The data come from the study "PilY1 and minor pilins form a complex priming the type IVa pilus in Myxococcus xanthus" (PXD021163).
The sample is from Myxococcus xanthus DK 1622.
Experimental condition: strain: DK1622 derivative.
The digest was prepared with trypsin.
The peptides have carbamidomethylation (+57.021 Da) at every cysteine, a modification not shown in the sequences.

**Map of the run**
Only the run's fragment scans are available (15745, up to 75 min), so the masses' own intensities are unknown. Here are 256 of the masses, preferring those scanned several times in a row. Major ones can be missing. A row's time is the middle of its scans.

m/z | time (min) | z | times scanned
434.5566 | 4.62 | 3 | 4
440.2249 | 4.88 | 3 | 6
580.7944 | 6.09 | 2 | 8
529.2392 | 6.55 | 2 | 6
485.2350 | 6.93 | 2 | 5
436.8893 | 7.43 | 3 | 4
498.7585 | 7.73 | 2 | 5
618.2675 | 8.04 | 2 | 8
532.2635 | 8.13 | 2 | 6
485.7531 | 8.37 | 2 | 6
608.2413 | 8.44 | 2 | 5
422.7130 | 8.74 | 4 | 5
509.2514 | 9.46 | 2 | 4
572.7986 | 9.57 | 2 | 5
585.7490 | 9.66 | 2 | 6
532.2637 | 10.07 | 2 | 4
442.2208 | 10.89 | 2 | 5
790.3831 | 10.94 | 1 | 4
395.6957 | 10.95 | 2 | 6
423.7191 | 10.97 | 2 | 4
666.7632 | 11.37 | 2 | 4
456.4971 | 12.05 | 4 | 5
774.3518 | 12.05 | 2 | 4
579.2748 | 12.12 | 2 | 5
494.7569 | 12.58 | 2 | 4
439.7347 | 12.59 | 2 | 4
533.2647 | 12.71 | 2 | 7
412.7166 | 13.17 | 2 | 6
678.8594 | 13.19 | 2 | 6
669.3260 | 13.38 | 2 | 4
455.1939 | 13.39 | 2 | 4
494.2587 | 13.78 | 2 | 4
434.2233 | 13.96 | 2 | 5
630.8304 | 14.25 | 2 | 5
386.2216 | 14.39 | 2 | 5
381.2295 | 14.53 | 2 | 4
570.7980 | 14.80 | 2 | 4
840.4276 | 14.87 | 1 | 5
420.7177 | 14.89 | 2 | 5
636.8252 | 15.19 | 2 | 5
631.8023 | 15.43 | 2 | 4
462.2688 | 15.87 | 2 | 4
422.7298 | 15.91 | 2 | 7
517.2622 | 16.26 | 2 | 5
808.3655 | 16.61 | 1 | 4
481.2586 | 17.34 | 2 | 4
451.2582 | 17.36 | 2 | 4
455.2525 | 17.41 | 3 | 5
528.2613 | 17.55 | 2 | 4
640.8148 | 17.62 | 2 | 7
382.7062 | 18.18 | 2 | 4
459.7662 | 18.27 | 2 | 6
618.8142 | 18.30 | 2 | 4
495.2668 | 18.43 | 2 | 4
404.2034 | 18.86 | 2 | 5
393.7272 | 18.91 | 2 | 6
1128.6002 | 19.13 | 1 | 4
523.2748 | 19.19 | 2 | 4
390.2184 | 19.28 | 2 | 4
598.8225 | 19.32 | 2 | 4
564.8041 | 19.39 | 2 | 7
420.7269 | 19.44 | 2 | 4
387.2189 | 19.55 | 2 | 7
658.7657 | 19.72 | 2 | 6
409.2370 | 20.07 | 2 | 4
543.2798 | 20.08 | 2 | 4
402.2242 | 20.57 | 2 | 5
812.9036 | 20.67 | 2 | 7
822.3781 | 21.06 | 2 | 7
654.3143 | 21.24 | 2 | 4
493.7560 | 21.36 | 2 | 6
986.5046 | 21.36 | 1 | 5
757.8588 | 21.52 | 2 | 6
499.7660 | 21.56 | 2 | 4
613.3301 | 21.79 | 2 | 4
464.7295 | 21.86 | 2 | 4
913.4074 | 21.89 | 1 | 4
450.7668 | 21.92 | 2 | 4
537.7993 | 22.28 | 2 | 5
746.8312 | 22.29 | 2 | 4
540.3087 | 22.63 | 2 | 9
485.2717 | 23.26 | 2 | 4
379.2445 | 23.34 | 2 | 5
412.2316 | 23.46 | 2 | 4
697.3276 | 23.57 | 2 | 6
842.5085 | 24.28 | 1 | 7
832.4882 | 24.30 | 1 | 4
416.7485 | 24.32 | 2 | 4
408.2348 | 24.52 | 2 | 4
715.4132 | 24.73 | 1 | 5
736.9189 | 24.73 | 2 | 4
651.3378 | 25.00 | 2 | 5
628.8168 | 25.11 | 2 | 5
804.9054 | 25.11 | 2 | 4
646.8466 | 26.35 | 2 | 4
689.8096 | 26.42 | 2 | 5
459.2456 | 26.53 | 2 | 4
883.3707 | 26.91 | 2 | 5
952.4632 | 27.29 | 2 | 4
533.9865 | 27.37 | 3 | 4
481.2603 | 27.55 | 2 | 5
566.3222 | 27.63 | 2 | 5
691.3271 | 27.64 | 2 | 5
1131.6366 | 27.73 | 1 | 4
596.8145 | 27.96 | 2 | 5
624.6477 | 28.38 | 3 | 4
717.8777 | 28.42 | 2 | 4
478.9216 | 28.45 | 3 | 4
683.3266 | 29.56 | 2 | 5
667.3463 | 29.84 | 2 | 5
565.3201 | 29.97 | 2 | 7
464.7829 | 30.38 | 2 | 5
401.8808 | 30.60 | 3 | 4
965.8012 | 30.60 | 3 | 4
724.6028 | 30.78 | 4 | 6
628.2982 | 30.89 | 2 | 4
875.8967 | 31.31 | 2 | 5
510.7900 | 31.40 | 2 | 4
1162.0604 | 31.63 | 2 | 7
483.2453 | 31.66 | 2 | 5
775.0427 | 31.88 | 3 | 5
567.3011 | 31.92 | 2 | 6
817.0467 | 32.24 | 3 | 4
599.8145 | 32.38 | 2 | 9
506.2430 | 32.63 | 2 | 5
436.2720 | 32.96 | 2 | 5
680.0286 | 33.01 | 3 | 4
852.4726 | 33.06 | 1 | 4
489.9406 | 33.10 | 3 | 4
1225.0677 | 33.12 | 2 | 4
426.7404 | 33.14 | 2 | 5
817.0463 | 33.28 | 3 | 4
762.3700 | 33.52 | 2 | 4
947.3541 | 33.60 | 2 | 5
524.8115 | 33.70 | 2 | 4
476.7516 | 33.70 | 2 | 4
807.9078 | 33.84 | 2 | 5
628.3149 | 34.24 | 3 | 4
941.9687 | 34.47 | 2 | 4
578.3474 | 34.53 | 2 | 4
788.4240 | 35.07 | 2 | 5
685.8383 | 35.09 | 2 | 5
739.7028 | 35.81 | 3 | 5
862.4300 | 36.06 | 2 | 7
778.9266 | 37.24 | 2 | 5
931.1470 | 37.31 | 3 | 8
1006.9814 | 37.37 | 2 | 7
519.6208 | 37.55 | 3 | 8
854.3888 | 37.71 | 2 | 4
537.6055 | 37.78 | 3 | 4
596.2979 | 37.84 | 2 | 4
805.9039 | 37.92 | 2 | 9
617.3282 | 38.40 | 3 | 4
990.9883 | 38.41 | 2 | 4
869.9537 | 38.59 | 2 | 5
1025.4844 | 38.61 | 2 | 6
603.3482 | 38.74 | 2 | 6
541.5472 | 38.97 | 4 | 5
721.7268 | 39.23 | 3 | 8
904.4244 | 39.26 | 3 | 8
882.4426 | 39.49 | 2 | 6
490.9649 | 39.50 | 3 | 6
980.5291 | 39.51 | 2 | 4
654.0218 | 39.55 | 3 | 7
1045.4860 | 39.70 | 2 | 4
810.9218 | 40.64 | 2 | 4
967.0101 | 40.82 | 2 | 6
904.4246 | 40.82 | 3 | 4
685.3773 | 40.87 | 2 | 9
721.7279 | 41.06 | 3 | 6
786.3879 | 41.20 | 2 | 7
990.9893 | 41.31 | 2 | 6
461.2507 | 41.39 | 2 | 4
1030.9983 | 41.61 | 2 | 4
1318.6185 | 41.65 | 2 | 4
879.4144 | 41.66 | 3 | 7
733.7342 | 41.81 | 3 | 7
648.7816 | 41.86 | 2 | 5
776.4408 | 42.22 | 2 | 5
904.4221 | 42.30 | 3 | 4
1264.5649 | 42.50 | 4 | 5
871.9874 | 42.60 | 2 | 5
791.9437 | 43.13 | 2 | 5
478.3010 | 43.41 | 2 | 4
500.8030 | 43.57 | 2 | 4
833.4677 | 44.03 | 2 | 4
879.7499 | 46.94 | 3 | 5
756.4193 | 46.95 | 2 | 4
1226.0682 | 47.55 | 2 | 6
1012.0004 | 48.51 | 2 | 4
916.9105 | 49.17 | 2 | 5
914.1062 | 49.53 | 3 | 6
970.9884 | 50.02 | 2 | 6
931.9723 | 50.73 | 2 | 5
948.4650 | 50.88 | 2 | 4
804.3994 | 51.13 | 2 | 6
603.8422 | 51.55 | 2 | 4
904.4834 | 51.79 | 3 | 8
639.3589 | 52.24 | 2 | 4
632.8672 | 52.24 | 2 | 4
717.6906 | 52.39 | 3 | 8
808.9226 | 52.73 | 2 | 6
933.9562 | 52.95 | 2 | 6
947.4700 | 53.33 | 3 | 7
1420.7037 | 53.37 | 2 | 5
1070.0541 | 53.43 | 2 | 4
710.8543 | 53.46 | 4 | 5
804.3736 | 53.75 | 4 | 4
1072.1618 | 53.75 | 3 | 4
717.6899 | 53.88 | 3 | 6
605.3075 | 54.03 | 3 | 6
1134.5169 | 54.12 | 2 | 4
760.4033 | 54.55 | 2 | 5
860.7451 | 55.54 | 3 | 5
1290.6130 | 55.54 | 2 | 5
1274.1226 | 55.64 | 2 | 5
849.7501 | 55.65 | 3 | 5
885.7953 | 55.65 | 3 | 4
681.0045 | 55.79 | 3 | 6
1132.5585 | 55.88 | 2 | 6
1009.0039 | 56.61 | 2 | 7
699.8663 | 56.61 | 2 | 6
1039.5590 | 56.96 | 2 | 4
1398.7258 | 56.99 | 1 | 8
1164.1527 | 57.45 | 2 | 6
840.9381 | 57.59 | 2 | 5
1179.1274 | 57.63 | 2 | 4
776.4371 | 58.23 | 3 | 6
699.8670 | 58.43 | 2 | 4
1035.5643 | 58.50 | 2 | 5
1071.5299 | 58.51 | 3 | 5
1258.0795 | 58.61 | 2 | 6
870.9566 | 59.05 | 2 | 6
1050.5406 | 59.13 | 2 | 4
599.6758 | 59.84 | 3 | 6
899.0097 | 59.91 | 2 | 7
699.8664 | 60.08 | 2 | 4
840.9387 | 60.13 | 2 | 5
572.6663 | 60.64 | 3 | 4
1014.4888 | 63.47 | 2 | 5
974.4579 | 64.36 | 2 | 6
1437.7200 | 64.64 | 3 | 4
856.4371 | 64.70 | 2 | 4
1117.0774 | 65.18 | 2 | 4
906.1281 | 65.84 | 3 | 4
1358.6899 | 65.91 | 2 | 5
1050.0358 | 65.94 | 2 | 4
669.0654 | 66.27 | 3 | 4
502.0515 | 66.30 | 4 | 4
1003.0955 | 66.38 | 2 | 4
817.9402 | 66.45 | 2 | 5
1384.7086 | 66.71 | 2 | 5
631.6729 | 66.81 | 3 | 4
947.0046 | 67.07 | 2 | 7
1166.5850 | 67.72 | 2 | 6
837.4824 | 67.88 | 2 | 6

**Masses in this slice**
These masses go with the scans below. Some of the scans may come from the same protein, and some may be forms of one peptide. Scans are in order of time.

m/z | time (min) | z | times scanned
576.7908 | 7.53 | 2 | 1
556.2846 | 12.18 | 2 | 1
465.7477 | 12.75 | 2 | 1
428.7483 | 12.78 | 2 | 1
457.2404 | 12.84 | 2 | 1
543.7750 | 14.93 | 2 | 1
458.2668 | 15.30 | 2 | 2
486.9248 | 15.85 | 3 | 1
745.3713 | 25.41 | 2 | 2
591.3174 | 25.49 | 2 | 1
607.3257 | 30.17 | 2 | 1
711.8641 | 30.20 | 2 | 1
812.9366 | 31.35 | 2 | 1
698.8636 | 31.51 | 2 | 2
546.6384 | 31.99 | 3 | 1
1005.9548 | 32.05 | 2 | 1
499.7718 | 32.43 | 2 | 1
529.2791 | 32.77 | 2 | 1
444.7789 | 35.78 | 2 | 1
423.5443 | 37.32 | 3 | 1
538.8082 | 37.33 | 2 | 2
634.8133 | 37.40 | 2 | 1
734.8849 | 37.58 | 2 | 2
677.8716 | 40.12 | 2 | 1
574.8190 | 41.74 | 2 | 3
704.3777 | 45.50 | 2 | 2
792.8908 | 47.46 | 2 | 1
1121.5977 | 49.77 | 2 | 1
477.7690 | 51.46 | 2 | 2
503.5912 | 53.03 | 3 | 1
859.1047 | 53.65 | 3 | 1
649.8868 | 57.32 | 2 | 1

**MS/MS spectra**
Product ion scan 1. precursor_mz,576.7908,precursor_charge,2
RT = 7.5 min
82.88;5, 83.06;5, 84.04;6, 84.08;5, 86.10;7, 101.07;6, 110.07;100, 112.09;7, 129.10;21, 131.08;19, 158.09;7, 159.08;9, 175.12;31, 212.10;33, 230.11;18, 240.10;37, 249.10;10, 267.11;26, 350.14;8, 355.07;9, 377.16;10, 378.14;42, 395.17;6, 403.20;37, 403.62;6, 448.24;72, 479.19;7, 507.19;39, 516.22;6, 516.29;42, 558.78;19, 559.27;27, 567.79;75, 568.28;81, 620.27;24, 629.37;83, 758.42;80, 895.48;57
Call: QEHELINNR - high
Source protein: Cyclic nucleotide-binding domain protein (MXAN_6249, Q1CYZ5)
Peak assignments:
* 84.04 = imm(E-H2O)
* 86.10 = imm(L/I)
* 101.07 = a1+
* 110.07 = imm(H)
* 112.09 = imm(R-NH3)
* 158.09 = y1-NH3+
* 175.12 = y1+
* 230.11 = a2+
* 240.10 = b2-H2O+
* 249.10 = internal-EH-H2O
* 267.11 = internal-EH
* 377.16 = b3-H2O+
* 378.14 = b3-NH3+
* 395.17 = b3+
* 403.20 = y3+
* 448.24 = y7++
* 507.19 = b4-NH3+
* 516.29 = y4+
* 567.79 = precursor-H2O++
* 568.28 = precursor-NH3++
* 620.27 = b5-NH3+
* 629.37 = y5+
* 758.42 = y6+
* 895.48 = y7+

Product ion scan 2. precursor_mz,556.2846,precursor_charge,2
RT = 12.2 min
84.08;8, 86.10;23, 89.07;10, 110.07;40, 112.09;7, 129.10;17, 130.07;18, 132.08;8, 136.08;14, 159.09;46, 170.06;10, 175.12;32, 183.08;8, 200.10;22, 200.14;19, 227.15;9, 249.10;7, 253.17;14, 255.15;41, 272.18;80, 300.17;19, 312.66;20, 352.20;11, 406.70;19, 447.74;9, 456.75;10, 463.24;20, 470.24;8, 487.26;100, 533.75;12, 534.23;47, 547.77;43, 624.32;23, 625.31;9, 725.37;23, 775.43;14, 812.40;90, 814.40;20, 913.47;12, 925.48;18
Call: WLSTHPTNR - high
Source protein: Peptidase, M48 (Ste24 endopeptidase) family (MXAN_5933, Q1CZV3)
Peak assignments:
* 86.10 = imm(L/I)
* 110.07 = imm(H)
* 112.09 = imm(R-NH3)
* 159.09 = imm(W)
* 175.12 = y1+
* 272.18 = a2+
* 300.17 = b2+
* 312.66 = y5++
* 406.70 = y7++
* 463.24 = y8++
* 470.24 = b4-H2O+
* 487.26 = y4+
* 547.77 = precursor-NH3++
* 624.32 = y5+
* 625.31 = b5+
* 725.37 = y6+
* 812.40 = y7+
* 925.48 = y8+

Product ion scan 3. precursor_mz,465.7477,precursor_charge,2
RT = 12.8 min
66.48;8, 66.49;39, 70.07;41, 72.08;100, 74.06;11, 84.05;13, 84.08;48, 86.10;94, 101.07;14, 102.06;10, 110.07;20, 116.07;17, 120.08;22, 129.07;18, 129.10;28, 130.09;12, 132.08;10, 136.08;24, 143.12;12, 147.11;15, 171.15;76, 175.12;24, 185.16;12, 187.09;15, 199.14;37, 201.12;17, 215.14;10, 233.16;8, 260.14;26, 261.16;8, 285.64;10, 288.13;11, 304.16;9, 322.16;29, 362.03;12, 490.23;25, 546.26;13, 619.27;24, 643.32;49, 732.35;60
Call: VVLEGEER - high
Source protein: DUF2381 family protein (MXAN_4483, Q1D3X1)
Peak assignments:
* 72.08 = imm(V)
* 84.05 = imm(E-H2O)
* 86.10 = imm(L/I)
* 102.06 = imm(E)
* 171.15 = a2+
* 175.12 = y1+
* 199.14 = b2+
* 304.16 = y2+
* 490.23 = y4+
* 619.27 = y5+
* 732.35 = y6+

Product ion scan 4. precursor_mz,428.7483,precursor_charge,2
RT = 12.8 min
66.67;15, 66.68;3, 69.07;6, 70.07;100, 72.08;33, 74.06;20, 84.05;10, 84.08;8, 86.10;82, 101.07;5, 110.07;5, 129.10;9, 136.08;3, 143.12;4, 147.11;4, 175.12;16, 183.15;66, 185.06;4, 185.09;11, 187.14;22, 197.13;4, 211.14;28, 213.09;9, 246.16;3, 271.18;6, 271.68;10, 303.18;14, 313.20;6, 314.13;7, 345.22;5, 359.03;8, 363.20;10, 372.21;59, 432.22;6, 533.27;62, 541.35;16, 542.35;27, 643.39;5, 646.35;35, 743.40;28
Call: IPITEQR - high
Source protein: Cyclic nucleotide-binding domain protein (MXAN_6249, Q1CYZ5)
Peak assignments:
* 70.07 = imm(P)
* 74.06 = imm(T)
* 84.05 = imm(E-H2O)
* 86.10 = imm(L/I)
* 101.07 = imm(Q)
* 175.12 = y1+
* 183.15 = a2+
* 211.14 = b2+
* 303.18 = y2+
* 363.20 = y6-H2O++
* 372.21 = y6++
* 432.22 = y3+
* 533.27 = y4+
* 646.35 = y5+
* 743.40 = y6+

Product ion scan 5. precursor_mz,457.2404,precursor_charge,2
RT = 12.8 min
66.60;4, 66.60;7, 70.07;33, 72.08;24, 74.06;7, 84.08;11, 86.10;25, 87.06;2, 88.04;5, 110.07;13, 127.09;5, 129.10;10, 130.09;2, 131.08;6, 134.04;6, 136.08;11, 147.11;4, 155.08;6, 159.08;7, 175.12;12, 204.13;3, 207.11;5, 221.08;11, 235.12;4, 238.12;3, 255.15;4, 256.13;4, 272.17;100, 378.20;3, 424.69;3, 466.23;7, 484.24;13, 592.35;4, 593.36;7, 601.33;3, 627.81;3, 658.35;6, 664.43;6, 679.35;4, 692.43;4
Call: TGPGTLDPR - high
Source protein: Peptidase, S9B (Dipeptidyl peptidase IV) subfamily (MXAN_6038, Q1CZK0)
Peak assignments:
* 70.07 = imm(P)
* 74.06 = a1+
* 86.10 = imm(L/I)
* 88.04 = imm(D)
* 127.09 = internal-GP-CO
* 131.08 = a2+
* 155.08 = internal-GP
* 159.08 = b2+
* 175.12 = y1+
* 238.12 = b3-H2O+
* 255.15 = y2-NH3+
* 256.13 = b3+
* 272.17 = y2+
* 378.20 = y7++
* 484.24 = internal-PGTLD
* 601.33 = y5+
* 658.35 = y6+

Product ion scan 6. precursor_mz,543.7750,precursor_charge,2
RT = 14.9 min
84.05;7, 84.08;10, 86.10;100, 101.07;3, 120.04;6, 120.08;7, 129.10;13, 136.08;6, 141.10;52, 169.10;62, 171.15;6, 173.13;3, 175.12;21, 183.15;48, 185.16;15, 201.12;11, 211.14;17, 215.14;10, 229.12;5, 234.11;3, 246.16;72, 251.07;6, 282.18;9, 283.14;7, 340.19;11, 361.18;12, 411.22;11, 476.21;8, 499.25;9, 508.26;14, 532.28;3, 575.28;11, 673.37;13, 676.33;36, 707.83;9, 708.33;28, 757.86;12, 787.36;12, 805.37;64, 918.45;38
Call: APIETVDDAR - high
Source protein: WD40-like repeat/amidohydrolase domain protein (MXAN_0075, Q1DG65)
Peak assignments:
* 84.05 = imm(E-H2O)
* 86.10 = imm(L/I)
* 141.10 = a2+
* 169.10 = b2+
* 173.13 = internal-TV-CO
* 175.12 = y1+
* 183.15 = internal-PI-CO
* 201.12 = internal-TV
* 211.14 = internal-PI
* 246.16 = y2+
* 282.18 = b3+
* 340.19 = internal-PIE
* 361.18 = y3+
* 411.22 = b4+
* 476.21 = y4+
* 499.25 = y9-H2O++
* 508.26 = y9++
* 575.28 = y5+
* 676.33 = y6+
* 787.36 = y7-H2O+
* 805.37 = y7+
* 918.45 = y8+

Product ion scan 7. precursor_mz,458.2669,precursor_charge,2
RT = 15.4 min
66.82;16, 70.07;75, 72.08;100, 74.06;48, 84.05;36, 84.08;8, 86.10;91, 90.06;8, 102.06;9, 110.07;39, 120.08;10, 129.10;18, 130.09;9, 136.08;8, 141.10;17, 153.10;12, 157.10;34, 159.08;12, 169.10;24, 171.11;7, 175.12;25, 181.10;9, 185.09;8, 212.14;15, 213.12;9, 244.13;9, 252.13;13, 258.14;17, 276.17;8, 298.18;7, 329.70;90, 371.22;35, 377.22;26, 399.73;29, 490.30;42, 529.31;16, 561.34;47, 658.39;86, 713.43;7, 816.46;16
Call: VGTPAITTR - high
Source protein: Serine hydroxymethyltransferase (glyA, Q1D345)
Peak assignments:
* 70.07 = imm(P)
* 72.08 = imm(V)
* 74.06 = imm(T)
* 86.10 = imm(L/I)
* 129.10 = a2+
* 141.10 = internal-PA-CO
* 157.10 = b2+
* 159.08 = internal-GT
* 169.10 = internal-PA
* 175.12 = y1+
* 258.14 = b3+
* 276.17 = y2+
* 329.70 = y6++
* 371.22 = y7-H2O++
* 377.22 = y3+
* 399.73 = y8-H2O++
* 490.30 = y4+
* 561.34 = y5+
* 658.39 = y6+
* 816.46 = y8+

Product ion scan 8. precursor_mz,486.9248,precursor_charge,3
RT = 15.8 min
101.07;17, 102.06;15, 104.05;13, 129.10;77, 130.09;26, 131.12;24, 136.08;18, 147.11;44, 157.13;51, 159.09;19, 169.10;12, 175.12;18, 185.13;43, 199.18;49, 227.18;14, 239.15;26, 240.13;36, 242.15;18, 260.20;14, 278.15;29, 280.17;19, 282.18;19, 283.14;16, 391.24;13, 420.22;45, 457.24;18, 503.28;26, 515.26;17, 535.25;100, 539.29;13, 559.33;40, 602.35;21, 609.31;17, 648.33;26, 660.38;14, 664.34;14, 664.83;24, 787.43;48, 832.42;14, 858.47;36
Call: LQKEQGDTPALMK - high
Source protein: Peptidase, M48 (Ste24 endopeptidase) family (MXAN_5933, Q1CZV3)
Peak assignments:
* 101.07 = imm(Q)
* 102.06 = imm(E)
* 104.05 = imm(M)
* 129.10 = y1-H2O+
* 130.09 = y1-NH3+
* 147.11 = y1+
* 242.15 = b2+
* 278.15 = y2+
* 280.17 = y5++
* 282.18 = internal-PAL
* 391.24 = y3+
* 559.33 = y5+
* 609.31 = y11++
* 660.38 = y6+
* 664.34 = y12-H2O++
* 664.83 = y12-NH3++
* 832.42 = y8+

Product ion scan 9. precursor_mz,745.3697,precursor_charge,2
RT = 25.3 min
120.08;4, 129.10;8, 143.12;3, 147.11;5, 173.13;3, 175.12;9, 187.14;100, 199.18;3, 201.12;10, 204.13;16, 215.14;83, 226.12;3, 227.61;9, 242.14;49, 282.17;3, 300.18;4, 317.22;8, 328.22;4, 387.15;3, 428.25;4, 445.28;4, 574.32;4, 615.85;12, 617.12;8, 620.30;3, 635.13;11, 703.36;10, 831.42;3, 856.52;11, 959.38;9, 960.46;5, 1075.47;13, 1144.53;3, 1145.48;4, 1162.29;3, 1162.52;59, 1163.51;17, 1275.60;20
Call: TLISDEQEEQLGK - high
Source protein: Peptidase, M48 (Ste24 endopeptidase) family (MXAN_5933, Q1CZV3)
Peak assignments:
* 129.10 = y1-H2O+
* 147.11 = y1+
* 173.13 = internal-IS-CO
* 187.14 = a2+
* 201.12 = internal-IS
* 204.13 = y2+
* 215.14 = b2+
* 317.22 = y3+
* 328.22 = b3+
* 387.15 = internal-EQE
* 428.25 = y4-NH3+
* 445.28 = y4+
* 574.32 = y5+
* 703.36 = y6+
* 831.42 = y7+
* 960.46 = y8+
* 1145.48 = y10-NH3+
* 1162.52 = y10+
* 1275.60 = y11+

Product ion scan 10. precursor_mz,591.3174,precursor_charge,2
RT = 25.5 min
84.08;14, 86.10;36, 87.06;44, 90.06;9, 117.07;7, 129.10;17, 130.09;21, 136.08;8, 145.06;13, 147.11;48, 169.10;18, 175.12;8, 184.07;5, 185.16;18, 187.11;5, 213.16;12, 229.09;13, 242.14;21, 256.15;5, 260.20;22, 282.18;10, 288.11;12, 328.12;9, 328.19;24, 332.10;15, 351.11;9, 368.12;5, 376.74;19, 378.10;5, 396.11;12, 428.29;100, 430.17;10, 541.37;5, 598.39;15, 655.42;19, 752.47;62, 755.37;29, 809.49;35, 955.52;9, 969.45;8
Call: GSNNGPGGLPAIK - high
Source protein: Peptidase, M48 (Ste24 endopeptidase) family (MXAN_5933, Q1CZV3)
Peak assignments:
* 84.08 = imm(K-NH3)
* 86.10 = imm(L/I)
* 87.06 = imm(N)
* 117.07 = a2+
* 129.10 = y1-H2O+
* 130.09 = y1-NH3+
* 145.06 = b2+
* 147.11 = y1+
* 169.10 = internal-PA
* 229.09 = internal-NN
* 260.20 = y2+
* 282.18 = internal-LPA
* 376.74 = y8++
* 428.29 = y4+
* 430.17 = b5+
* 541.37 = y5+
* 598.39 = y6+
* 655.42 = y7+
* 752.47 = y8+
* 809.49 = y9+

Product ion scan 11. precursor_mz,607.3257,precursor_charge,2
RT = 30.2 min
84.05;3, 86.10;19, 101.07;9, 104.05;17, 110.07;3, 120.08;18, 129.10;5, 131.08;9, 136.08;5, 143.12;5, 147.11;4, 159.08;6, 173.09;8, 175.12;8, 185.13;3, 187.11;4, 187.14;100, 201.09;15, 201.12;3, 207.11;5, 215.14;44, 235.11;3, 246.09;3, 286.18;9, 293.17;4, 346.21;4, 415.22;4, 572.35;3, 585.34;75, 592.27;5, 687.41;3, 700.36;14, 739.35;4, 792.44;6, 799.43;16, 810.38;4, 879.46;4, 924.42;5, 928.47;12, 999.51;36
Call: TLAEVDPEIAR - high
Source protein: Serine hydroxymethyltransferase (glyA, Q1D345)
Peak assignments:
* 84.05 = imm(E-H2O)
* 86.10 = imm(L/I)
* 173.09 = internal-AE-CO
* 175.12 = y1+
* 185.13 = internal-LA
* 187.14 = a2+
* 201.09 = internal-AE
* 215.14 = b2+
* 286.18 = b3+
* 293.17 = y5++
* 415.22 = b4+
* 585.34 = y5+
* 700.36 = y6+
* 799.43 = y7+
* 928.47 = y8+
* 999.51 = y9+
Another precursor seems to contribute: SAMNAFMDAQK, charge 2, m/z 607.27; its peaks: y1+ 147.11, b2+ 159.08, y3+ 346.21, y5+ 592.27, y6+ 739.35, y7+ 810.38, y8+ 924.42

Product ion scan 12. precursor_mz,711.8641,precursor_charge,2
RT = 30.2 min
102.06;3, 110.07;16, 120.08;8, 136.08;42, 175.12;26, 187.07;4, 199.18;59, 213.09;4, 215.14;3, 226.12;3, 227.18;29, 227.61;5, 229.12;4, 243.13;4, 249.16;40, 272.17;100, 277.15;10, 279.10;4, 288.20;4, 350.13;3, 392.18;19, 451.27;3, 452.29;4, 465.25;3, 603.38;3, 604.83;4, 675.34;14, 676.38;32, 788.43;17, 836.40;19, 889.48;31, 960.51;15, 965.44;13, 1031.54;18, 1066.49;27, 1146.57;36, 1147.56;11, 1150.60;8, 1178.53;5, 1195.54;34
Call: LYDAATLNEVGTR - high
Source protein: WD40-like repeat/amidohydrolase domain protein (MXAN_0075, Q1DG65)
Peak assignments:
* 102.06 = imm(E)
* 136.08 = imm(Y)
* 175.12 = y1+
* 187.07 = internal-DA
* 215.14 = internal-TL
* 229.12 = internal-EV
* 249.16 = a2+
* 277.15 = b2+
* 279.10 = internal-YD
* 350.13 = internal-YDA
* 392.18 = b3+
* 675.34 = y6+
* 788.43 = y7+
* 889.48 = y8+
* 960.51 = y9+
* 1031.54 = y10+
* 1146.57 = y11+
* 1147.56 = b11+

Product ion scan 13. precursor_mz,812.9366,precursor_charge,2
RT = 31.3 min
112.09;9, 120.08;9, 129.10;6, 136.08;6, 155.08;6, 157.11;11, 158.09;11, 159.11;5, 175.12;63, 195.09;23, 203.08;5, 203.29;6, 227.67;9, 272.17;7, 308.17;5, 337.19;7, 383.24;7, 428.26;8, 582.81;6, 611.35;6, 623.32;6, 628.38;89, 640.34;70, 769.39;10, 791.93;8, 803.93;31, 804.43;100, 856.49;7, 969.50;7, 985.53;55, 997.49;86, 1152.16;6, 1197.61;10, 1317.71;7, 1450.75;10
Call: RTGLPDEVEPGLSVR - fairly high
Source protein: Cyclic nucleotide-binding domain protein (MXAN_6249, Q1CYZ5)
Peak assignments:
* 112.09 = imm(R-NH3)
* 155.08 = internal-PG
* 157.11 = y1-H2O+
* 158.09 = y1-NH3+
* 175.12 = y1+
* 428.26 = b4+
* 611.35 = y6-NH3+
* 628.38 = y6+
* 640.34 = b6+
* 769.39 = b7+
* 803.93 = precursor-H2O++
* 804.43 = precursor-NH3++
* 856.49 = y8+
* 969.50 = a9+
* 985.53 = y9+
* 997.49 = b9+
* 1197.61 = y11+
* 1450.75 = b14+

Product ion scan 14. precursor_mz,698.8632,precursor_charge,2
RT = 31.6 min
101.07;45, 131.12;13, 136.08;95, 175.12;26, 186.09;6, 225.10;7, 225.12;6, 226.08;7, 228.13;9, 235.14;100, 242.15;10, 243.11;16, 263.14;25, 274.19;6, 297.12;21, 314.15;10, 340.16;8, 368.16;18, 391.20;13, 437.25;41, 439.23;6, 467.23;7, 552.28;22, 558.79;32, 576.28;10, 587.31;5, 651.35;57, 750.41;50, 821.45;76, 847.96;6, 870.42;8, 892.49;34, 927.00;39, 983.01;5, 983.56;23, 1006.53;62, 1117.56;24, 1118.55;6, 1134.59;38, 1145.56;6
Call: YVQNAAVVDYVR - high
Source protein: Peptidase, M48 (Ste24 endopeptidase) family (MXAN_5933, Q1CZV3)
Peak assignments:
* 101.07 = imm(Q)
* 136.08 = imm(Y)
* 175.12 = y1+
* 186.09 = internal-NA
* 228.13 = internal-VQ
* 235.14 = a2+
* 242.15 = internal-AAV
* 243.11 = internal-QN
* 263.14 = b2+
* 274.19 = y2+
* 314.15 = internal-QNA
* 391.20 = b3+
* 437.25 = y3+
* 552.28 = y4+
* 558.79 = y10-H2O++
* 576.28 = b5+
* 651.35 = y5+
* 750.41 = y6+
* 821.45 = y7+
* 892.49 = y8+
* 1006.53 = y9+
* 1117.56 = y10-NH3+
* 1134.59 = y10+

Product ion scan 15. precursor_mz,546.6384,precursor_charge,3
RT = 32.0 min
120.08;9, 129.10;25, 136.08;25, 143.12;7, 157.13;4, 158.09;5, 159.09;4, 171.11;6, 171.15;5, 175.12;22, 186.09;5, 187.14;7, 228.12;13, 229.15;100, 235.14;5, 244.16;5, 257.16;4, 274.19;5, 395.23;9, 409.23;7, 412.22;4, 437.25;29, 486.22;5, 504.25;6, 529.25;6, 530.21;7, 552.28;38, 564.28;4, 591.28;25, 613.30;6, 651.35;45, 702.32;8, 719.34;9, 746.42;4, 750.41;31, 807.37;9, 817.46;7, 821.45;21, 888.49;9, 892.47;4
Relative to scan 14, the neutral mass is about 241.18 Da heavier. Shared peaks include scan 14's y1+, y2+, y3+, y4+, y5+, y6+ and y7+. Moved by the same mass: that scan's b5+ to 817.46 (b7+ here).
Call: IKYVQNAAVVDYVR - high
Source protein: Peptidase, M48 (Ste24 endopeptidase) family (MXAN_5933, Q1CZV3)
Peak assignments:
* 136.08 = imm(Y)
* 143.12 = internal-AV-CO
* 158.09 = y1-NH3+
* 171.11 = internal-AV
* 175.12 = y1+
* 186.09 = internal-NA
* 257.16 = y2-NH3+
* 274.19 = y2+
* 409.23 = b7++
* 437.25 = y3+
* 552.28 = y4+
* 651.35 = y5+
* 746.42 = b6+
* 750.41 = y6+
* 817.46 = b7+
* 821.45 = y7+
* 888.49 = b8+
Another precursor seems to contribute: VPYGFENLQSSQNR, charge 3, m/z 546.93; its peaks: y4+ 504.25, b5+ 564.28, y5+ 591.28, y6+ 719.34, b7+ 807.37

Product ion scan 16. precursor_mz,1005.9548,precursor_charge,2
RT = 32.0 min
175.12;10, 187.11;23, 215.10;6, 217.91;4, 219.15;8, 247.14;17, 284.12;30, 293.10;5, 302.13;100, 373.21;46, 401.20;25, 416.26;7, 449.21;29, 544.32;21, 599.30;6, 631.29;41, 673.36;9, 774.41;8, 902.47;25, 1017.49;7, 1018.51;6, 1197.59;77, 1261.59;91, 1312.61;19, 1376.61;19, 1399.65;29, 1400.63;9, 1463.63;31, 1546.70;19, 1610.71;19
Call: VSDVFSDPM[Oxidation]DQTEQQLR - high
Source protein: Cyclic nucleotide-binding domain protein (MXAN_6249, Q1CYZ5)
Peak assignments:
* 175.12 = y1+
* 187.11 = b2+
* 215.10 = internal-DV
* 219.15 = internal-VF-CO
* 247.14 = internal-VF
* 284.12 = b3-H2O+
* 302.13 = b3+
* 373.21 = a4+
* 401.20 = b4+
* 416.26 = y3+
* 449.21 = internal-SDVF
* 544.32 = y4+
* 599.30 = y10-CH4SO++
* 631.29 = y10++
* 673.36 = y5+
* 774.41 = y6+
* 902.47 = y7+
* 1017.49 = y8+
* 1197.59 = y10-CH4SO+
* 1261.59 = y10+
* 1312.61 = y11-CH4SO+
* 1376.61 = y11+
* 1399.65 = y12-CH4SO+
* 1463.63 = y12+
* 1546.70 = y13-CH4SO+
* 1610.71 = y13+

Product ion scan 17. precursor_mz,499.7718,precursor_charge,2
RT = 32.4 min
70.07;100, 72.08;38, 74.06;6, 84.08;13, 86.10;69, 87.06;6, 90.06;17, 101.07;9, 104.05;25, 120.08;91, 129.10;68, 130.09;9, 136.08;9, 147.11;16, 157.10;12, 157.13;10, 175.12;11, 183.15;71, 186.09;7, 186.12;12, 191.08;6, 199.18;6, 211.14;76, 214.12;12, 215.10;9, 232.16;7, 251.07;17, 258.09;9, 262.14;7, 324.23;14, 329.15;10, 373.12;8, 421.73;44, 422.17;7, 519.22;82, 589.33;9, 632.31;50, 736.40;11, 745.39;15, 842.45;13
Call: GVPLLPCDK - high
Source protein: Cyclic nucleotide-binding domain protein (MXAN_6249, Q1CYZ5)
Peak assignments:
* 70.07 = imm(P)
* 72.08 = imm(V)
* 84.08 = imm(K-NH3)
* 86.10 = imm(L/I)
* 129.10 = a2+
* 130.09 = y1-NH3+
* 147.11 = y1+
* 157.10 = b2+
* 183.15 = internal-PL-CO
* 211.14 = internal-PL
* 258.09 = internal-PC
* 262.14 = y2+
* 324.23 = internal-PLL
* 373.12 = internal-PCD
* 421.73 = y7++
* 422.17 = y3+
* 519.22 = y4+
* 632.31 = y5+
* 745.39 = y6+
* 842.45 = y7+

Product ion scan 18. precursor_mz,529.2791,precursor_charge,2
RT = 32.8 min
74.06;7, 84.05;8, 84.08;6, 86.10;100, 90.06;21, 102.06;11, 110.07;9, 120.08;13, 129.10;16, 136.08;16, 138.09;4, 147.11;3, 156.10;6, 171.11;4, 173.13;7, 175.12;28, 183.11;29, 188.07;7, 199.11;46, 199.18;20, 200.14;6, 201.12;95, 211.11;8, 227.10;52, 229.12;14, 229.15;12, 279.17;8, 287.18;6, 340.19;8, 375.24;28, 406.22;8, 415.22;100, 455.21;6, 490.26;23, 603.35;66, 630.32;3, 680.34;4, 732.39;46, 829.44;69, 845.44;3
Call: EVPELDLSR - low; else EVPEIDLSR - low
Source protein: Peptidase, S9B (Dipeptidyl peptidase IV) subfamily (MXAN_6038, Q1CZK0)
Peak assignments for the first candidate:
* 84.05 = imm(E-H2O)
* 86.10 = imm(L/I)
* 102.06 = a1+
* 175.12 = y1+
* 199.11 = internal-PE-CO
* 201.12 = a2+
* 211.11 = b2-H2O+
* 227.10 = internal-PE
* 229.12 = b2+
* 340.19 = internal-PEL
* 375.24 = y3+
* 406.22 = y7-H2O++
* 415.22 = y7++
* 455.21 = b4+
* 490.26 = y4+
* 603.35 = y5+
* 732.39 = y6+
* 829.44 = y7+

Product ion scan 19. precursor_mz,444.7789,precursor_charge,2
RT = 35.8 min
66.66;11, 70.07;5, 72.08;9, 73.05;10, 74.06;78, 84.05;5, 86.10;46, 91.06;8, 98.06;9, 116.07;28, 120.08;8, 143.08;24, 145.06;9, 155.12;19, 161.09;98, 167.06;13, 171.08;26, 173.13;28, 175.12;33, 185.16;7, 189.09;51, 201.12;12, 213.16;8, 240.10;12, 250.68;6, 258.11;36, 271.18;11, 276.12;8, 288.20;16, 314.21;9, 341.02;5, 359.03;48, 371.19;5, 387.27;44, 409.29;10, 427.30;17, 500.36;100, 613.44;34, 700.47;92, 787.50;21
Call: TSSILVLR - high
Source protein: Cyclic nucleotide-binding domain protein (MXAN_6249, Q1CYZ5)
Peak assignments:
* 72.08 = imm(V)
* 74.06 = a1+
* 86.10 = imm(L/I)
* 161.09 = a2+
* 171.08 = b2-H2O+
* 173.13 = internal-SI-CO
* 175.12 = y1+
* 185.16 = internal-LV-CO
* 189.09 = b2+
* 201.12 = internal-SI
* 213.16 = internal-LV
* 250.68 = y4++
* 258.11 = b3-H2O+
* 271.18 = y2-NH3+
* 276.12 = b3+
* 288.20 = y2+
* 314.21 = internal-SIL
* 371.19 = b4-H2O+
* 387.27 = y3+
* 500.36 = y4+
* 613.44 = y5+
* 700.47 = y6+
* 787.50 = y7+

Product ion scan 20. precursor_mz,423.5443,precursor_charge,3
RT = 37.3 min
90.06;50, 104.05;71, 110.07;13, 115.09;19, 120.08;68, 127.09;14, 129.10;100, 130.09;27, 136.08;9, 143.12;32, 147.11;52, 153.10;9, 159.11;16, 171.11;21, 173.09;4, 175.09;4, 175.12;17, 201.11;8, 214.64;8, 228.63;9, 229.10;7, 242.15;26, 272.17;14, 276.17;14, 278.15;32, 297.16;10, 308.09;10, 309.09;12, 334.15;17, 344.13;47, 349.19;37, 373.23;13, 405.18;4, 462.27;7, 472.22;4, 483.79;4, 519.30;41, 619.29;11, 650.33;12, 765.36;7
Call: FKPMDMGLAMK - high
Source protein: SCP-2 sterol transfer family protein (MXAN_2963, Q1D851)
Peak assignments:
* 104.05 = imm(M)
* 120.08 = imm(F)
* 129.10 = y1-H2O+
* 130.09 = y1-NH3+
* 143.12 = internal-GL-CO
* 147.11 = y1+
* 171.11 = internal-GL
* 201.11 = internal-PM-CO
* 229.10 = internal-PM
* 242.15 = internal-GLA
* 276.17 = b2+
* 278.15 = y2+
* 344.13 = internal-PMD
* 349.19 = y3+
* 373.23 = b3+
* 462.27 = y4+
* 472.22 = internal-KPMD
* 519.30 = y5+
* 619.29 = b5+
* 650.33 = y6+
* 765.36 = y7+

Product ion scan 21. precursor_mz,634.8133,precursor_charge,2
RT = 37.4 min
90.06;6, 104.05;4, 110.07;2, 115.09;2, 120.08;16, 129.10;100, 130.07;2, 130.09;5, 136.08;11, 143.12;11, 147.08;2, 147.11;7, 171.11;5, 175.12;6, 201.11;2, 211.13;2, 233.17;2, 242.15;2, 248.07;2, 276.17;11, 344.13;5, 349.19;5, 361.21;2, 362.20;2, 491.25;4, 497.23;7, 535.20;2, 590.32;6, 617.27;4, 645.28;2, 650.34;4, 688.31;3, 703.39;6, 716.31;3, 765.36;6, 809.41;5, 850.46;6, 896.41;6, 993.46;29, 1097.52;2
The same neutral mass as scan 20, in a different charge state and at about the same time. Shared peaks include scan 20's b2+, y1+, y3+, y6+ and y7+.
Call: FKPMDMGLAMK - high
Source protein: SCP-2 sterol transfer family protein (MXAN_2963, Q1D851)
Peak assignments:
* 104.05 = imm(M)
* 120.08 = imm(F)
* 129.10 = y1-H2O+
* 130.09 = y1-NH3+
* 147.11 = y1+
* 242.15 = internal-GLA
* 276.17 = b2+
* 344.13 = internal-PMD
* 349.19 = y3+
* 497.23 = y9++
* 645.28 = internal-PMDMGL
* 650.34 = y6+
* 765.36 = y7+
* 896.41 = y8+
* 993.46 = y9+

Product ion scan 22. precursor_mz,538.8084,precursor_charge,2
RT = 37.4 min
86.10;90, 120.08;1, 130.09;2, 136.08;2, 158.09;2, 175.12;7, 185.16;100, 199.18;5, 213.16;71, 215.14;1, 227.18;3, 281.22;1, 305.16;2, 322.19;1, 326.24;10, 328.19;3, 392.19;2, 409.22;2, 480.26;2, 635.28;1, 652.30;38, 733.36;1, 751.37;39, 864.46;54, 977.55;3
Call: VIIVDGASFR - high
Source protein: Bactofilin BacP (bacP, Q1D3H2)
Peak assignments:
* 86.10 = imm(L/I)
* 120.08 = imm(F)
* 158.09 = y1-NH3+
* 175.12 = y1+
* 185.16 = a2+
* 199.18 = internal-II-CO
* 213.16 = b2+
* 227.18 = internal-II
* 305.16 = y2-NH3+
* 322.19 = y2+
* 326.24 = b3+
* 328.19 = internal-IVD
* 392.19 = y3-NH3+
* 409.22 = y3+
* 480.26 = y4+
* 635.28 = y6-NH3+
* 652.30 = y6+
* 733.36 = y7-H2O+
* 751.37 = y7+
* 864.46 = y8+
* 977.55 = y9+

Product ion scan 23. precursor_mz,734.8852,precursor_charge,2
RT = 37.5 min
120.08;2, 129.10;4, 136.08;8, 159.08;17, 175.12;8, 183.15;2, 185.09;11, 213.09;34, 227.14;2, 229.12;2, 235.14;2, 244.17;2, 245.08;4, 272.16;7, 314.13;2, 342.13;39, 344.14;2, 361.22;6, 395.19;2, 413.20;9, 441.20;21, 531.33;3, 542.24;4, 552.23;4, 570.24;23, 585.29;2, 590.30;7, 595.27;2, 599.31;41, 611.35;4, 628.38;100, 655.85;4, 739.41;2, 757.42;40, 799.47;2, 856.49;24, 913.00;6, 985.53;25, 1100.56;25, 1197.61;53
Compared with scan 13, the neutral mass is about 156.10 Da lighter. Recurring here: scan 13's y1+, y6+, y8+, y9+ and y11+. Moved by the same mass: scan 13's b4+ to 272.16 (b3+ here).
Call: TGLPDEVEPGLSVR - high
Source protein: Cyclic nucleotide-binding domain protein (MXAN_6249, Q1CYZ5)
Peak assignments:
* 159.08 = b2+
* 175.12 = y1+
* 185.09 = internal-PD-CO
* 213.09 = internal-PD
* 229.12 = internal-EV
* 244.17 = a3+
* 245.08 = internal-DE
* 272.16 = b3+
* 342.13 = internal-PDE
* 344.14 = internal-DEV
* 361.22 = y3+
* 441.20 = internal-PDEV
* 531.33 = y5+
* 570.24 = internal-PDEVE
* 590.30 = y11-H2O++
* 595.27 = b6-H2O+
* 599.31 = y11++
* 611.35 = y6-NH3+
* 628.38 = y6+
* 655.85 = y12++
* 739.41 = y7-H2O+
* 757.42 = y7+
* 856.49 = y8+
* 985.53 = y9+
* 1100.56 = y10+
* 1197.61 = y11+

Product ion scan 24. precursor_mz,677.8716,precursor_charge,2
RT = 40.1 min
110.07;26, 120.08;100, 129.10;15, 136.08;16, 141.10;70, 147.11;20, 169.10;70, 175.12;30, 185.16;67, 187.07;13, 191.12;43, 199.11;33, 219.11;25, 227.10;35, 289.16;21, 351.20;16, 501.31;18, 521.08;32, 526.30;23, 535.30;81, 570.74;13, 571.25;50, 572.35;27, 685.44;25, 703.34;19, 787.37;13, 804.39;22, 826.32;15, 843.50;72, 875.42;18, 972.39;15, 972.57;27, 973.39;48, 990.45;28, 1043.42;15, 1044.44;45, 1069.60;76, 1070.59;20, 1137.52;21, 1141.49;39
Call: ADVPEGTLALVGGR - high
Source protein: WD40-like repeat/amidohydrolase domain protein (MXAN_0075, Q1DG65)
Peak assignments:
* 175.12 = y1+
* 187.07 = b2+
* 289.16 = y3+
* 501.31 = y5+
* 526.30 = y11-H2O++
* 535.30 = y11++
* 572.35 = y6+
* 685.44 = y7+
* 843.50 = y9+
* 1069.60 = y11+
Another precursor seems to contribute: AFFDATTTYYR, charge 2, m/z 678.32; its peaks: b2+ 219.11, y5+ 703.34, y6+ 804.39, y8+ 990.45, y9+ 1137.52

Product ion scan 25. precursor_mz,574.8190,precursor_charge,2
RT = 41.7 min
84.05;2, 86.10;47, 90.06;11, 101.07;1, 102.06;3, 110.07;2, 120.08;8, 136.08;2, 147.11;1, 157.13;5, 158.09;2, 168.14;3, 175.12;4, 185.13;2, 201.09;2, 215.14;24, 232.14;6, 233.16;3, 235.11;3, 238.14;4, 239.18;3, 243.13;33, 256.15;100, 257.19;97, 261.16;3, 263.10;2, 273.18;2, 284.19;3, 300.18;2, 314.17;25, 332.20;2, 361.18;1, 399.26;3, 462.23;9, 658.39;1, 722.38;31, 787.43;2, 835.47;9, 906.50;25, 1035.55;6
Call: IEAIFITEGR - high
Source protein: Lipoprotein (MXAN_4329, Q1D4C0)
Peak assignments:
* 84.05 = imm(E-H2O)
* 86.10 = imm(L/I)
* 102.06 = imm(E)
* 120.08 = imm(F)
* 157.13 = internal-AI-CO
* 158.09 = y1-NH3+
* 175.12 = y1+
* 185.13 = internal-AI
* 201.09 = internal-EA
* 215.14 = a2+
* 232.14 = y2+
* 233.16 = internal-IF-CO
* 243.13 = b2+
* 261.16 = internal-IF
* 314.17 = b3+
* 332.20 = internal-AIF
* 361.18 = y3+
* 462.23 = y4+
* 722.38 = y6+
* 835.47 = y7+
* 906.50 = y8+
* 1035.55 = y9+

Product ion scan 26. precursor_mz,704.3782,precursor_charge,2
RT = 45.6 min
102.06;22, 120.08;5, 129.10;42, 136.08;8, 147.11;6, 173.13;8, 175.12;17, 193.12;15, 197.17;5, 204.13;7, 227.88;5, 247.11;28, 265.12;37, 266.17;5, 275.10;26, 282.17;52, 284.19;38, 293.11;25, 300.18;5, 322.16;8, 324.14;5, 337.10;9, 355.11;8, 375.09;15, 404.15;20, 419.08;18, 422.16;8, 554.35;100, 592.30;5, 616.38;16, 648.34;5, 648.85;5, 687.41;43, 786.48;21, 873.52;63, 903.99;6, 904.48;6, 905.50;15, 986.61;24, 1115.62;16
Call: EYELSVAQTVLR - high
Source protein: Cyclic nucleotide-binding domain protein (MXAN_6249, Q1CYZ5)
Peak assignments:
* 102.06 = a1+
* 136.08 = imm(Y)
* 175.12 = y1+
* 265.12 = a2+
* 275.10 = b2-H2O+
* 293.11 = b2+
* 404.15 = b3-H2O+
* 422.16 = b3+
* 616.38 = y5+
* 687.41 = y6+
* 786.48 = y7+
* 873.52 = y8+
* 986.61 = y9+
* 1115.62 = y10+

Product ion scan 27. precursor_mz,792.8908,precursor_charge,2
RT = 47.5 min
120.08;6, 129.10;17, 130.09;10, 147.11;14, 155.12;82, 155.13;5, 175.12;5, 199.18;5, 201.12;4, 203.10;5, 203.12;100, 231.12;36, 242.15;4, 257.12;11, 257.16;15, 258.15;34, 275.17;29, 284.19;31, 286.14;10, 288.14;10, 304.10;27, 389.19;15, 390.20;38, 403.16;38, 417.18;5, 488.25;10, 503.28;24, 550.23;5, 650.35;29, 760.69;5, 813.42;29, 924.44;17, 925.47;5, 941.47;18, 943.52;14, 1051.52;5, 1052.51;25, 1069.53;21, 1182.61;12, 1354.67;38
Call: VMGDIQQYFIDQK - high
Source protein: Fused isobutyryl-CoA mutase (icmF, Q1DA41)
Peak assignments:
* 120.08 = imm(F)
* 129.10 = y1-H2O+
* 130.09 = y1-NH3+
* 147.11 = y1+
* 203.12 = a2+
* 231.12 = b2+
* 242.15 = internal-IQ
* 257.12 = internal-QQ
* 257.16 = y2-H2O+
* 258.15 = y2-NH3+
* 275.17 = y2+
* 286.14 = internal-GDI
* 288.14 = b3+
* 304.10 = internal-MGD
* 390.20 = y3+
* 403.16 = b4+
* 417.18 = internal-MGDI
* 503.28 = y4+
* 650.35 = y5+
* 813.42 = y6+
* 924.44 = y7-NH3+
* 941.47 = y7+
* 1051.52 = y8-H2O+
* 1052.51 = y8-NH3+
* 1069.53 = y8+
* 1182.61 = y9+
* 1354.67 = y11+

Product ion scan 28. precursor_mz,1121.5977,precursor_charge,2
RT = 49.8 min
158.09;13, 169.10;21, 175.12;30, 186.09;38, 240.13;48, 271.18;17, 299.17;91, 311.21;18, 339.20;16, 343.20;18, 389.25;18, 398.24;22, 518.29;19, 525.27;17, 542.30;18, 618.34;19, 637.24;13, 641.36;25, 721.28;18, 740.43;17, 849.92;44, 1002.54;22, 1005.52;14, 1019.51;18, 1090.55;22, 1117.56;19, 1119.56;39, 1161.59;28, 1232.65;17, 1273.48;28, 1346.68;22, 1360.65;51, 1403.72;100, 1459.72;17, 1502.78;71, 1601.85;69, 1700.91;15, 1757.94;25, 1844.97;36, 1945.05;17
Call: NAIVSGVVVGNINATESVELTR - fairly high
Source protein: Bactofilin BacP (bacP, Q1D3H2)
Peak assignments:
* 158.09 = a2+
* 175.12 = y1+
* 186.09 = b2+
* 271.18 = a3+
* 299.17 = b3+
* 343.20 = internal-VSGV
* 389.25 = y3+
* 398.24 = b4+
* 518.29 = y4+
* 525.27 = b6-NH3+
* 542.30 = b6+
* 641.36 = b7+
* 740.43 = b8+
* 1005.52 = y9+
* 1119.56 = y10+
* 1232.65 = y11+
* 1346.68 = y12+
* 1403.72 = y13+
* 1502.78 = y14+
* 1601.85 = y15+
* 1700.91 = y16+
* 1757.94 = y17+
* 1844.97 = y18+

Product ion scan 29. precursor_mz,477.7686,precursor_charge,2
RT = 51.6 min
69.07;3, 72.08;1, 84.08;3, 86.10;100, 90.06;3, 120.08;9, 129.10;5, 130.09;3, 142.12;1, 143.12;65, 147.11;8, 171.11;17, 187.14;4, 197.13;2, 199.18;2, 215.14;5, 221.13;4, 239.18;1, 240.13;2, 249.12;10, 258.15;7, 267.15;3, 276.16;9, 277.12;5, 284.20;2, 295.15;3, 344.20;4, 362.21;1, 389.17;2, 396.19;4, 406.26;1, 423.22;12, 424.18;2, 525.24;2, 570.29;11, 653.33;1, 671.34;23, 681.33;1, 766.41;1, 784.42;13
Call: GLITFFEK - high
Source protein: Peptidase, M48 (Ste24 endopeptidase) family (MXAN_5933, Q1CZV3)
Peak assignments:
* 84.08 = imm(K-NH3)
* 86.10 = imm(L/I)
* 120.08 = imm(F)
* 129.10 = y1-H2O+
* 130.09 = y1-NH3+
* 143.12 = a2+
* 147.11 = y1+
* 171.11 = b2+
* 187.14 = internal-IT-CO
* 197.13 = internal-IT-H2O
* 215.14 = internal-IT
* 221.13 = internal-TF-CO
* 249.12 = internal-TF
* 258.15 = y2-H2O+
* 267.15 = internal-FF-CO
* 276.16 = y2+
* 277.12 = internal-FE
* 284.20 = b3+
* 295.15 = internal-FF
* 344.20 = internal-ITF-H2O
* 362.21 = internal-ITF
* 396.19 = internal-TFF
* 423.22 = y3+
* 525.24 = internal-TFFE
* 570.29 = y4+
* 653.33 = y5-H2O+
* 671.34 = y5+
* 766.41 = y6-H2O+
* 784.42 = y6+

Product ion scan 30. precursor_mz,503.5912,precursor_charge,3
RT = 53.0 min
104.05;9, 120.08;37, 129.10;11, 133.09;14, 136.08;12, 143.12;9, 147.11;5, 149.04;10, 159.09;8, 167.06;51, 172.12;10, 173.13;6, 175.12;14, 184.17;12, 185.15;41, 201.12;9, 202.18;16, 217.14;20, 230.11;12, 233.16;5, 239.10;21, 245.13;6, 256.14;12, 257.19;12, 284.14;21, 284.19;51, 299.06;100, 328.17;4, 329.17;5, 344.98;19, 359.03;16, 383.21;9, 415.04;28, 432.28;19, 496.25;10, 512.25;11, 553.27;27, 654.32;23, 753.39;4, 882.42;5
Call: MLPWVEVTGGTYR - high
Source protein: Cyclic nucleotide-binding domain protein (MXAN_6249, Q1CYZ5)
Peak assignments:
* 104.05 = imm(M)
* 136.08 = imm(Y)
* 159.09 = imm(W)
* 175.12 = y1+
* 217.14 = a2+
* 245.13 = b2+
* 496.25 = y4+
* 553.27 = y5+
* 654.32 = y6+
* 753.39 = y7+
* 882.42 = y8+

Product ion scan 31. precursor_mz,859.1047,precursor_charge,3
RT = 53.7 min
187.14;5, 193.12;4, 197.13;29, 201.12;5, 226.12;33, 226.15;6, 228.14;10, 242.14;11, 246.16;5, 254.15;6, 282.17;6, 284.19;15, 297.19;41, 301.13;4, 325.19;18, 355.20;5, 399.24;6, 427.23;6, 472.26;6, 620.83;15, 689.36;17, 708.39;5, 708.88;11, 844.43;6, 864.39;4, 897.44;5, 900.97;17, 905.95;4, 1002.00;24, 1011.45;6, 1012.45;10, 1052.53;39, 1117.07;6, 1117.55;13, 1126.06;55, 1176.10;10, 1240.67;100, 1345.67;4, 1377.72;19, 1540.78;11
Call: AGPVFTSDLFYHPQEQLNATLAR - fairly high
Source protein: Purine nucleoside phosphorylase DeoD-type (deoD, Q1D9Z7)
Peak assignments:
* 197.13 = internal-PV
* 226.12 = b3+
* 228.14 = internal-LN
* 246.16 = y2+
* 254.15 = internal-GPV
* 297.19 = a4+
* 301.13 = internal-YH
* 325.19 = b4+
* 427.23 = internal-QLNA
* 472.26 = b5+
* 620.83 = y11++
* 689.36 = y12++
* 844.43 = y14++
* 900.97 = y15++
* 1002.00 = y17++
* 1052.53 = y18++
* 1117.07 = y19-H2O++
* 1117.55 = y19-NH3++
* 1126.06 = y19++
* 1240.67 = y11+
* 1377.72 = y12+
* 1540.78 = y13+

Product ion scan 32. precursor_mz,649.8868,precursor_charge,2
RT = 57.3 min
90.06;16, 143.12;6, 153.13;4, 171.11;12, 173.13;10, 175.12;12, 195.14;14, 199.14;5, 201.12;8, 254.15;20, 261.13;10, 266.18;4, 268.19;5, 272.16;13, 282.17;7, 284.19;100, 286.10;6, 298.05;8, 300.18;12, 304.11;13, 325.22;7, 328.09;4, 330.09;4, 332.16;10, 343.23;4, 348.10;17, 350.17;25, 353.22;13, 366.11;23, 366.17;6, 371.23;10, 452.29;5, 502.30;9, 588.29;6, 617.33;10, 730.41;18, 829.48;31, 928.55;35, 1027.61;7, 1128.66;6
Call: VATVVVLDVLDR - high
Source protein: Mechanosensitive ion channel family protein (MXAN_5687, Q1D0J8)
Peak assignments:
* 143.12 = a2+
* 171.11 = b2+
* 175.12 = y1+
* 254.15 = b3-H2O+
* 272.16 = b3+
* 343.23 = a4+
* 353.22 = b4-H2O+
* 371.23 = b4+
* 452.29 = b5-H2O+
* 502.30 = y4+
* 617.33 = y5+
* 730.41 = y6+
* 829.48 = y7+
* 928.55 = y8+
* 1027.61 = y9+
* 1128.66 = y10+

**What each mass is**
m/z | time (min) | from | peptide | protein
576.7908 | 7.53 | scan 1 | QEHELINNR | Cyclic nucleotide-binding domain protein (Q1CYZ5)
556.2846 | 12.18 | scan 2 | WLSTHPTNR | Peptidase, M48 (Ste24 endopeptidase) family (Q1CZV3)
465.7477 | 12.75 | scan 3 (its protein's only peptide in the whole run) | VVLEGEER | DUF2381 family protein (Q1D3X1) (rests on one peptide)
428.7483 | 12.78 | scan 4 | IPITEQR | Cyclic nucleotide-binding domain protein (Q1CYZ5)
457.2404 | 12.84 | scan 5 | TGPGTLDPR | Peptidase, S9B (Dipeptidyl peptidase IV) subfamily (Q1CZK0)
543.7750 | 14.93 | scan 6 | APIETVDDAR | WD40-like repeat/amidohydrolase domain protein (Q1DG65)
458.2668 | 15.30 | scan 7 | VGTPAITTR | glyA
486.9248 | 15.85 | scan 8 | LQKEQGDTPALMK | Peptidase, M48 (Ste24 endopeptidase) family (Q1CZV3)
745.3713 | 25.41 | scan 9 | TLISDEQEEQLGK | Peptidase, M48 (Ste24 endopeptidase) family (Q1CZV3)
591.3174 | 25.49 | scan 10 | GSNNGPGGLPAIK | Peptidase, M48 (Ste24 endopeptidase) family (Q1CZV3)
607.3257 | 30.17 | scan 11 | TLAEVDPEIAR | glyA
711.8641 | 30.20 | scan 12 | LYDAATLNEVGTR | WD40-like repeat/amidohydrolase domain protein (Q1DG65)
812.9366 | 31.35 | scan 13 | RTGLPDEVEPGLSVR | Cyclic nucleotide-binding domain protein (Q1CYZ5)
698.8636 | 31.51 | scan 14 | YVQNAAVVDYVR | Peptidase, M48 (Ste24 endopeptidase) family (Q1CZV3)
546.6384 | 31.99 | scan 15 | IKYVQNAAVVDYVR | Peptidase, M48 (Ste24 endopeptidase) family (Q1CZV3)
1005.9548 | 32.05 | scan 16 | VSDVFSDPM[Oxidation]DQTEQQLR | Cyclic nucleotide-binding domain protein (Q1CYZ5)
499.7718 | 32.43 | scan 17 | GVPLLPCDK | Cyclic nucleotide-binding domain protein (Q1CYZ5)
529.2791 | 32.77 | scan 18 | EVPELDLSR (I or L uncertain) | Peptidase, S9B (Dipeptidyl peptidase IV) subfamily (Q1CZK0)
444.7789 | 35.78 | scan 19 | TSSILVLR | Cyclic nucleotide-binding domain protein (Q1CYZ5)
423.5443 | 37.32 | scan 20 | FKPMDMGLAMK | SCP-2 sterol transfer family protein (Q1D851)
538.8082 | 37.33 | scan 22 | VIIVDGASFR | bacP
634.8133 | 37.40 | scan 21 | FKPMDMGLAMK | SCP-2 sterol transfer family protein (Q1D851)
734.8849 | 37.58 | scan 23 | TGLPDEVEPGLSVR | Cyclic nucleotide-binding domain protein (Q1CYZ5)
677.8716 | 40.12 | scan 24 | ADVPEGTLALVGGR | WD40-like repeat/amidohydrolase domain protein (Q1DG65)
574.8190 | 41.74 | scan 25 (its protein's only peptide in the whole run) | IEAIFITEGR | Lipoprotein (Q1D4C0) (rests on one peptide)
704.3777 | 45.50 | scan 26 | EYELSVAQTVLR | Cyclic nucleotide-binding domain protein (Q1CYZ5)
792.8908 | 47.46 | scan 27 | VMGDIQQYFIDQK | icmF
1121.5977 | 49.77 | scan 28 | NAIVSGVVVGNINATESVELTR | bacP
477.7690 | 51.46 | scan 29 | GLITFFEK | Peptidase, M48 (Ste24 endopeptidase) family (Q1CZV3)
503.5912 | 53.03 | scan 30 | MLPWVEVTGGTYR | Cyclic nucleotide-binding domain protein (Q1CYZ5)
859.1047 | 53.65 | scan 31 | AGPVFTSDLFYHPQEQLNATLAR | deoD
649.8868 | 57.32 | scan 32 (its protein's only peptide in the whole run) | VATVVVLDVLDR | Mechanosensitive ion channel family protein (Q1D0J8) (rests on one peptide)

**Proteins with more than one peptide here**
- Scans 1, 4, 13, 16, 17, 19, 23, 26 and 30: 9 peptides of Cyclic nucleotide-binding domain protein (MXAN_6249, Q1CYZ5). These scans cover residues 45-57, 252-263, 268-284, 294-302, 377-400 and 413-427 of its 465 residues.
- Scans 2, 8, 9, 10, 14, 15 and 29: 7 peptides of Peptidase, M48 (Ste24 endopeptidase) family (MXAN_5933, Q1CZV3). These scans cover residues 35-47, 59-72, 210-239 and 256-268 of its 274 residues.
- Scans 5 and 18: 2 peptides of Peptidase, S9B (Dipeptidyl peptidase IV) subfamily (MXAN_6038, Q1CZK0). These scans cover residues 157-165 and 587-595 of its 734 residues.
- Scans 6, 12 and 24: 3 peptides of WD40-like repeat/amidohydrolase domain protein (MXAN_0075, Q1DG65). These scans cover residues 621-634, 762-771 and 1014-1026 of its 1057 residues.
- Scans 7 and 11: 2 peptides of Serine hydroxymethyltransferase (glyA, Q1D345). These scans cover residues 6-16 and 361-369 of its 418 residues.
- Scans 22 and 28: 2 peptides of Bactofilin BacP (bacP, Q1D3H2). These scans cover residues 66-87 and 100-109 of its 240 residues.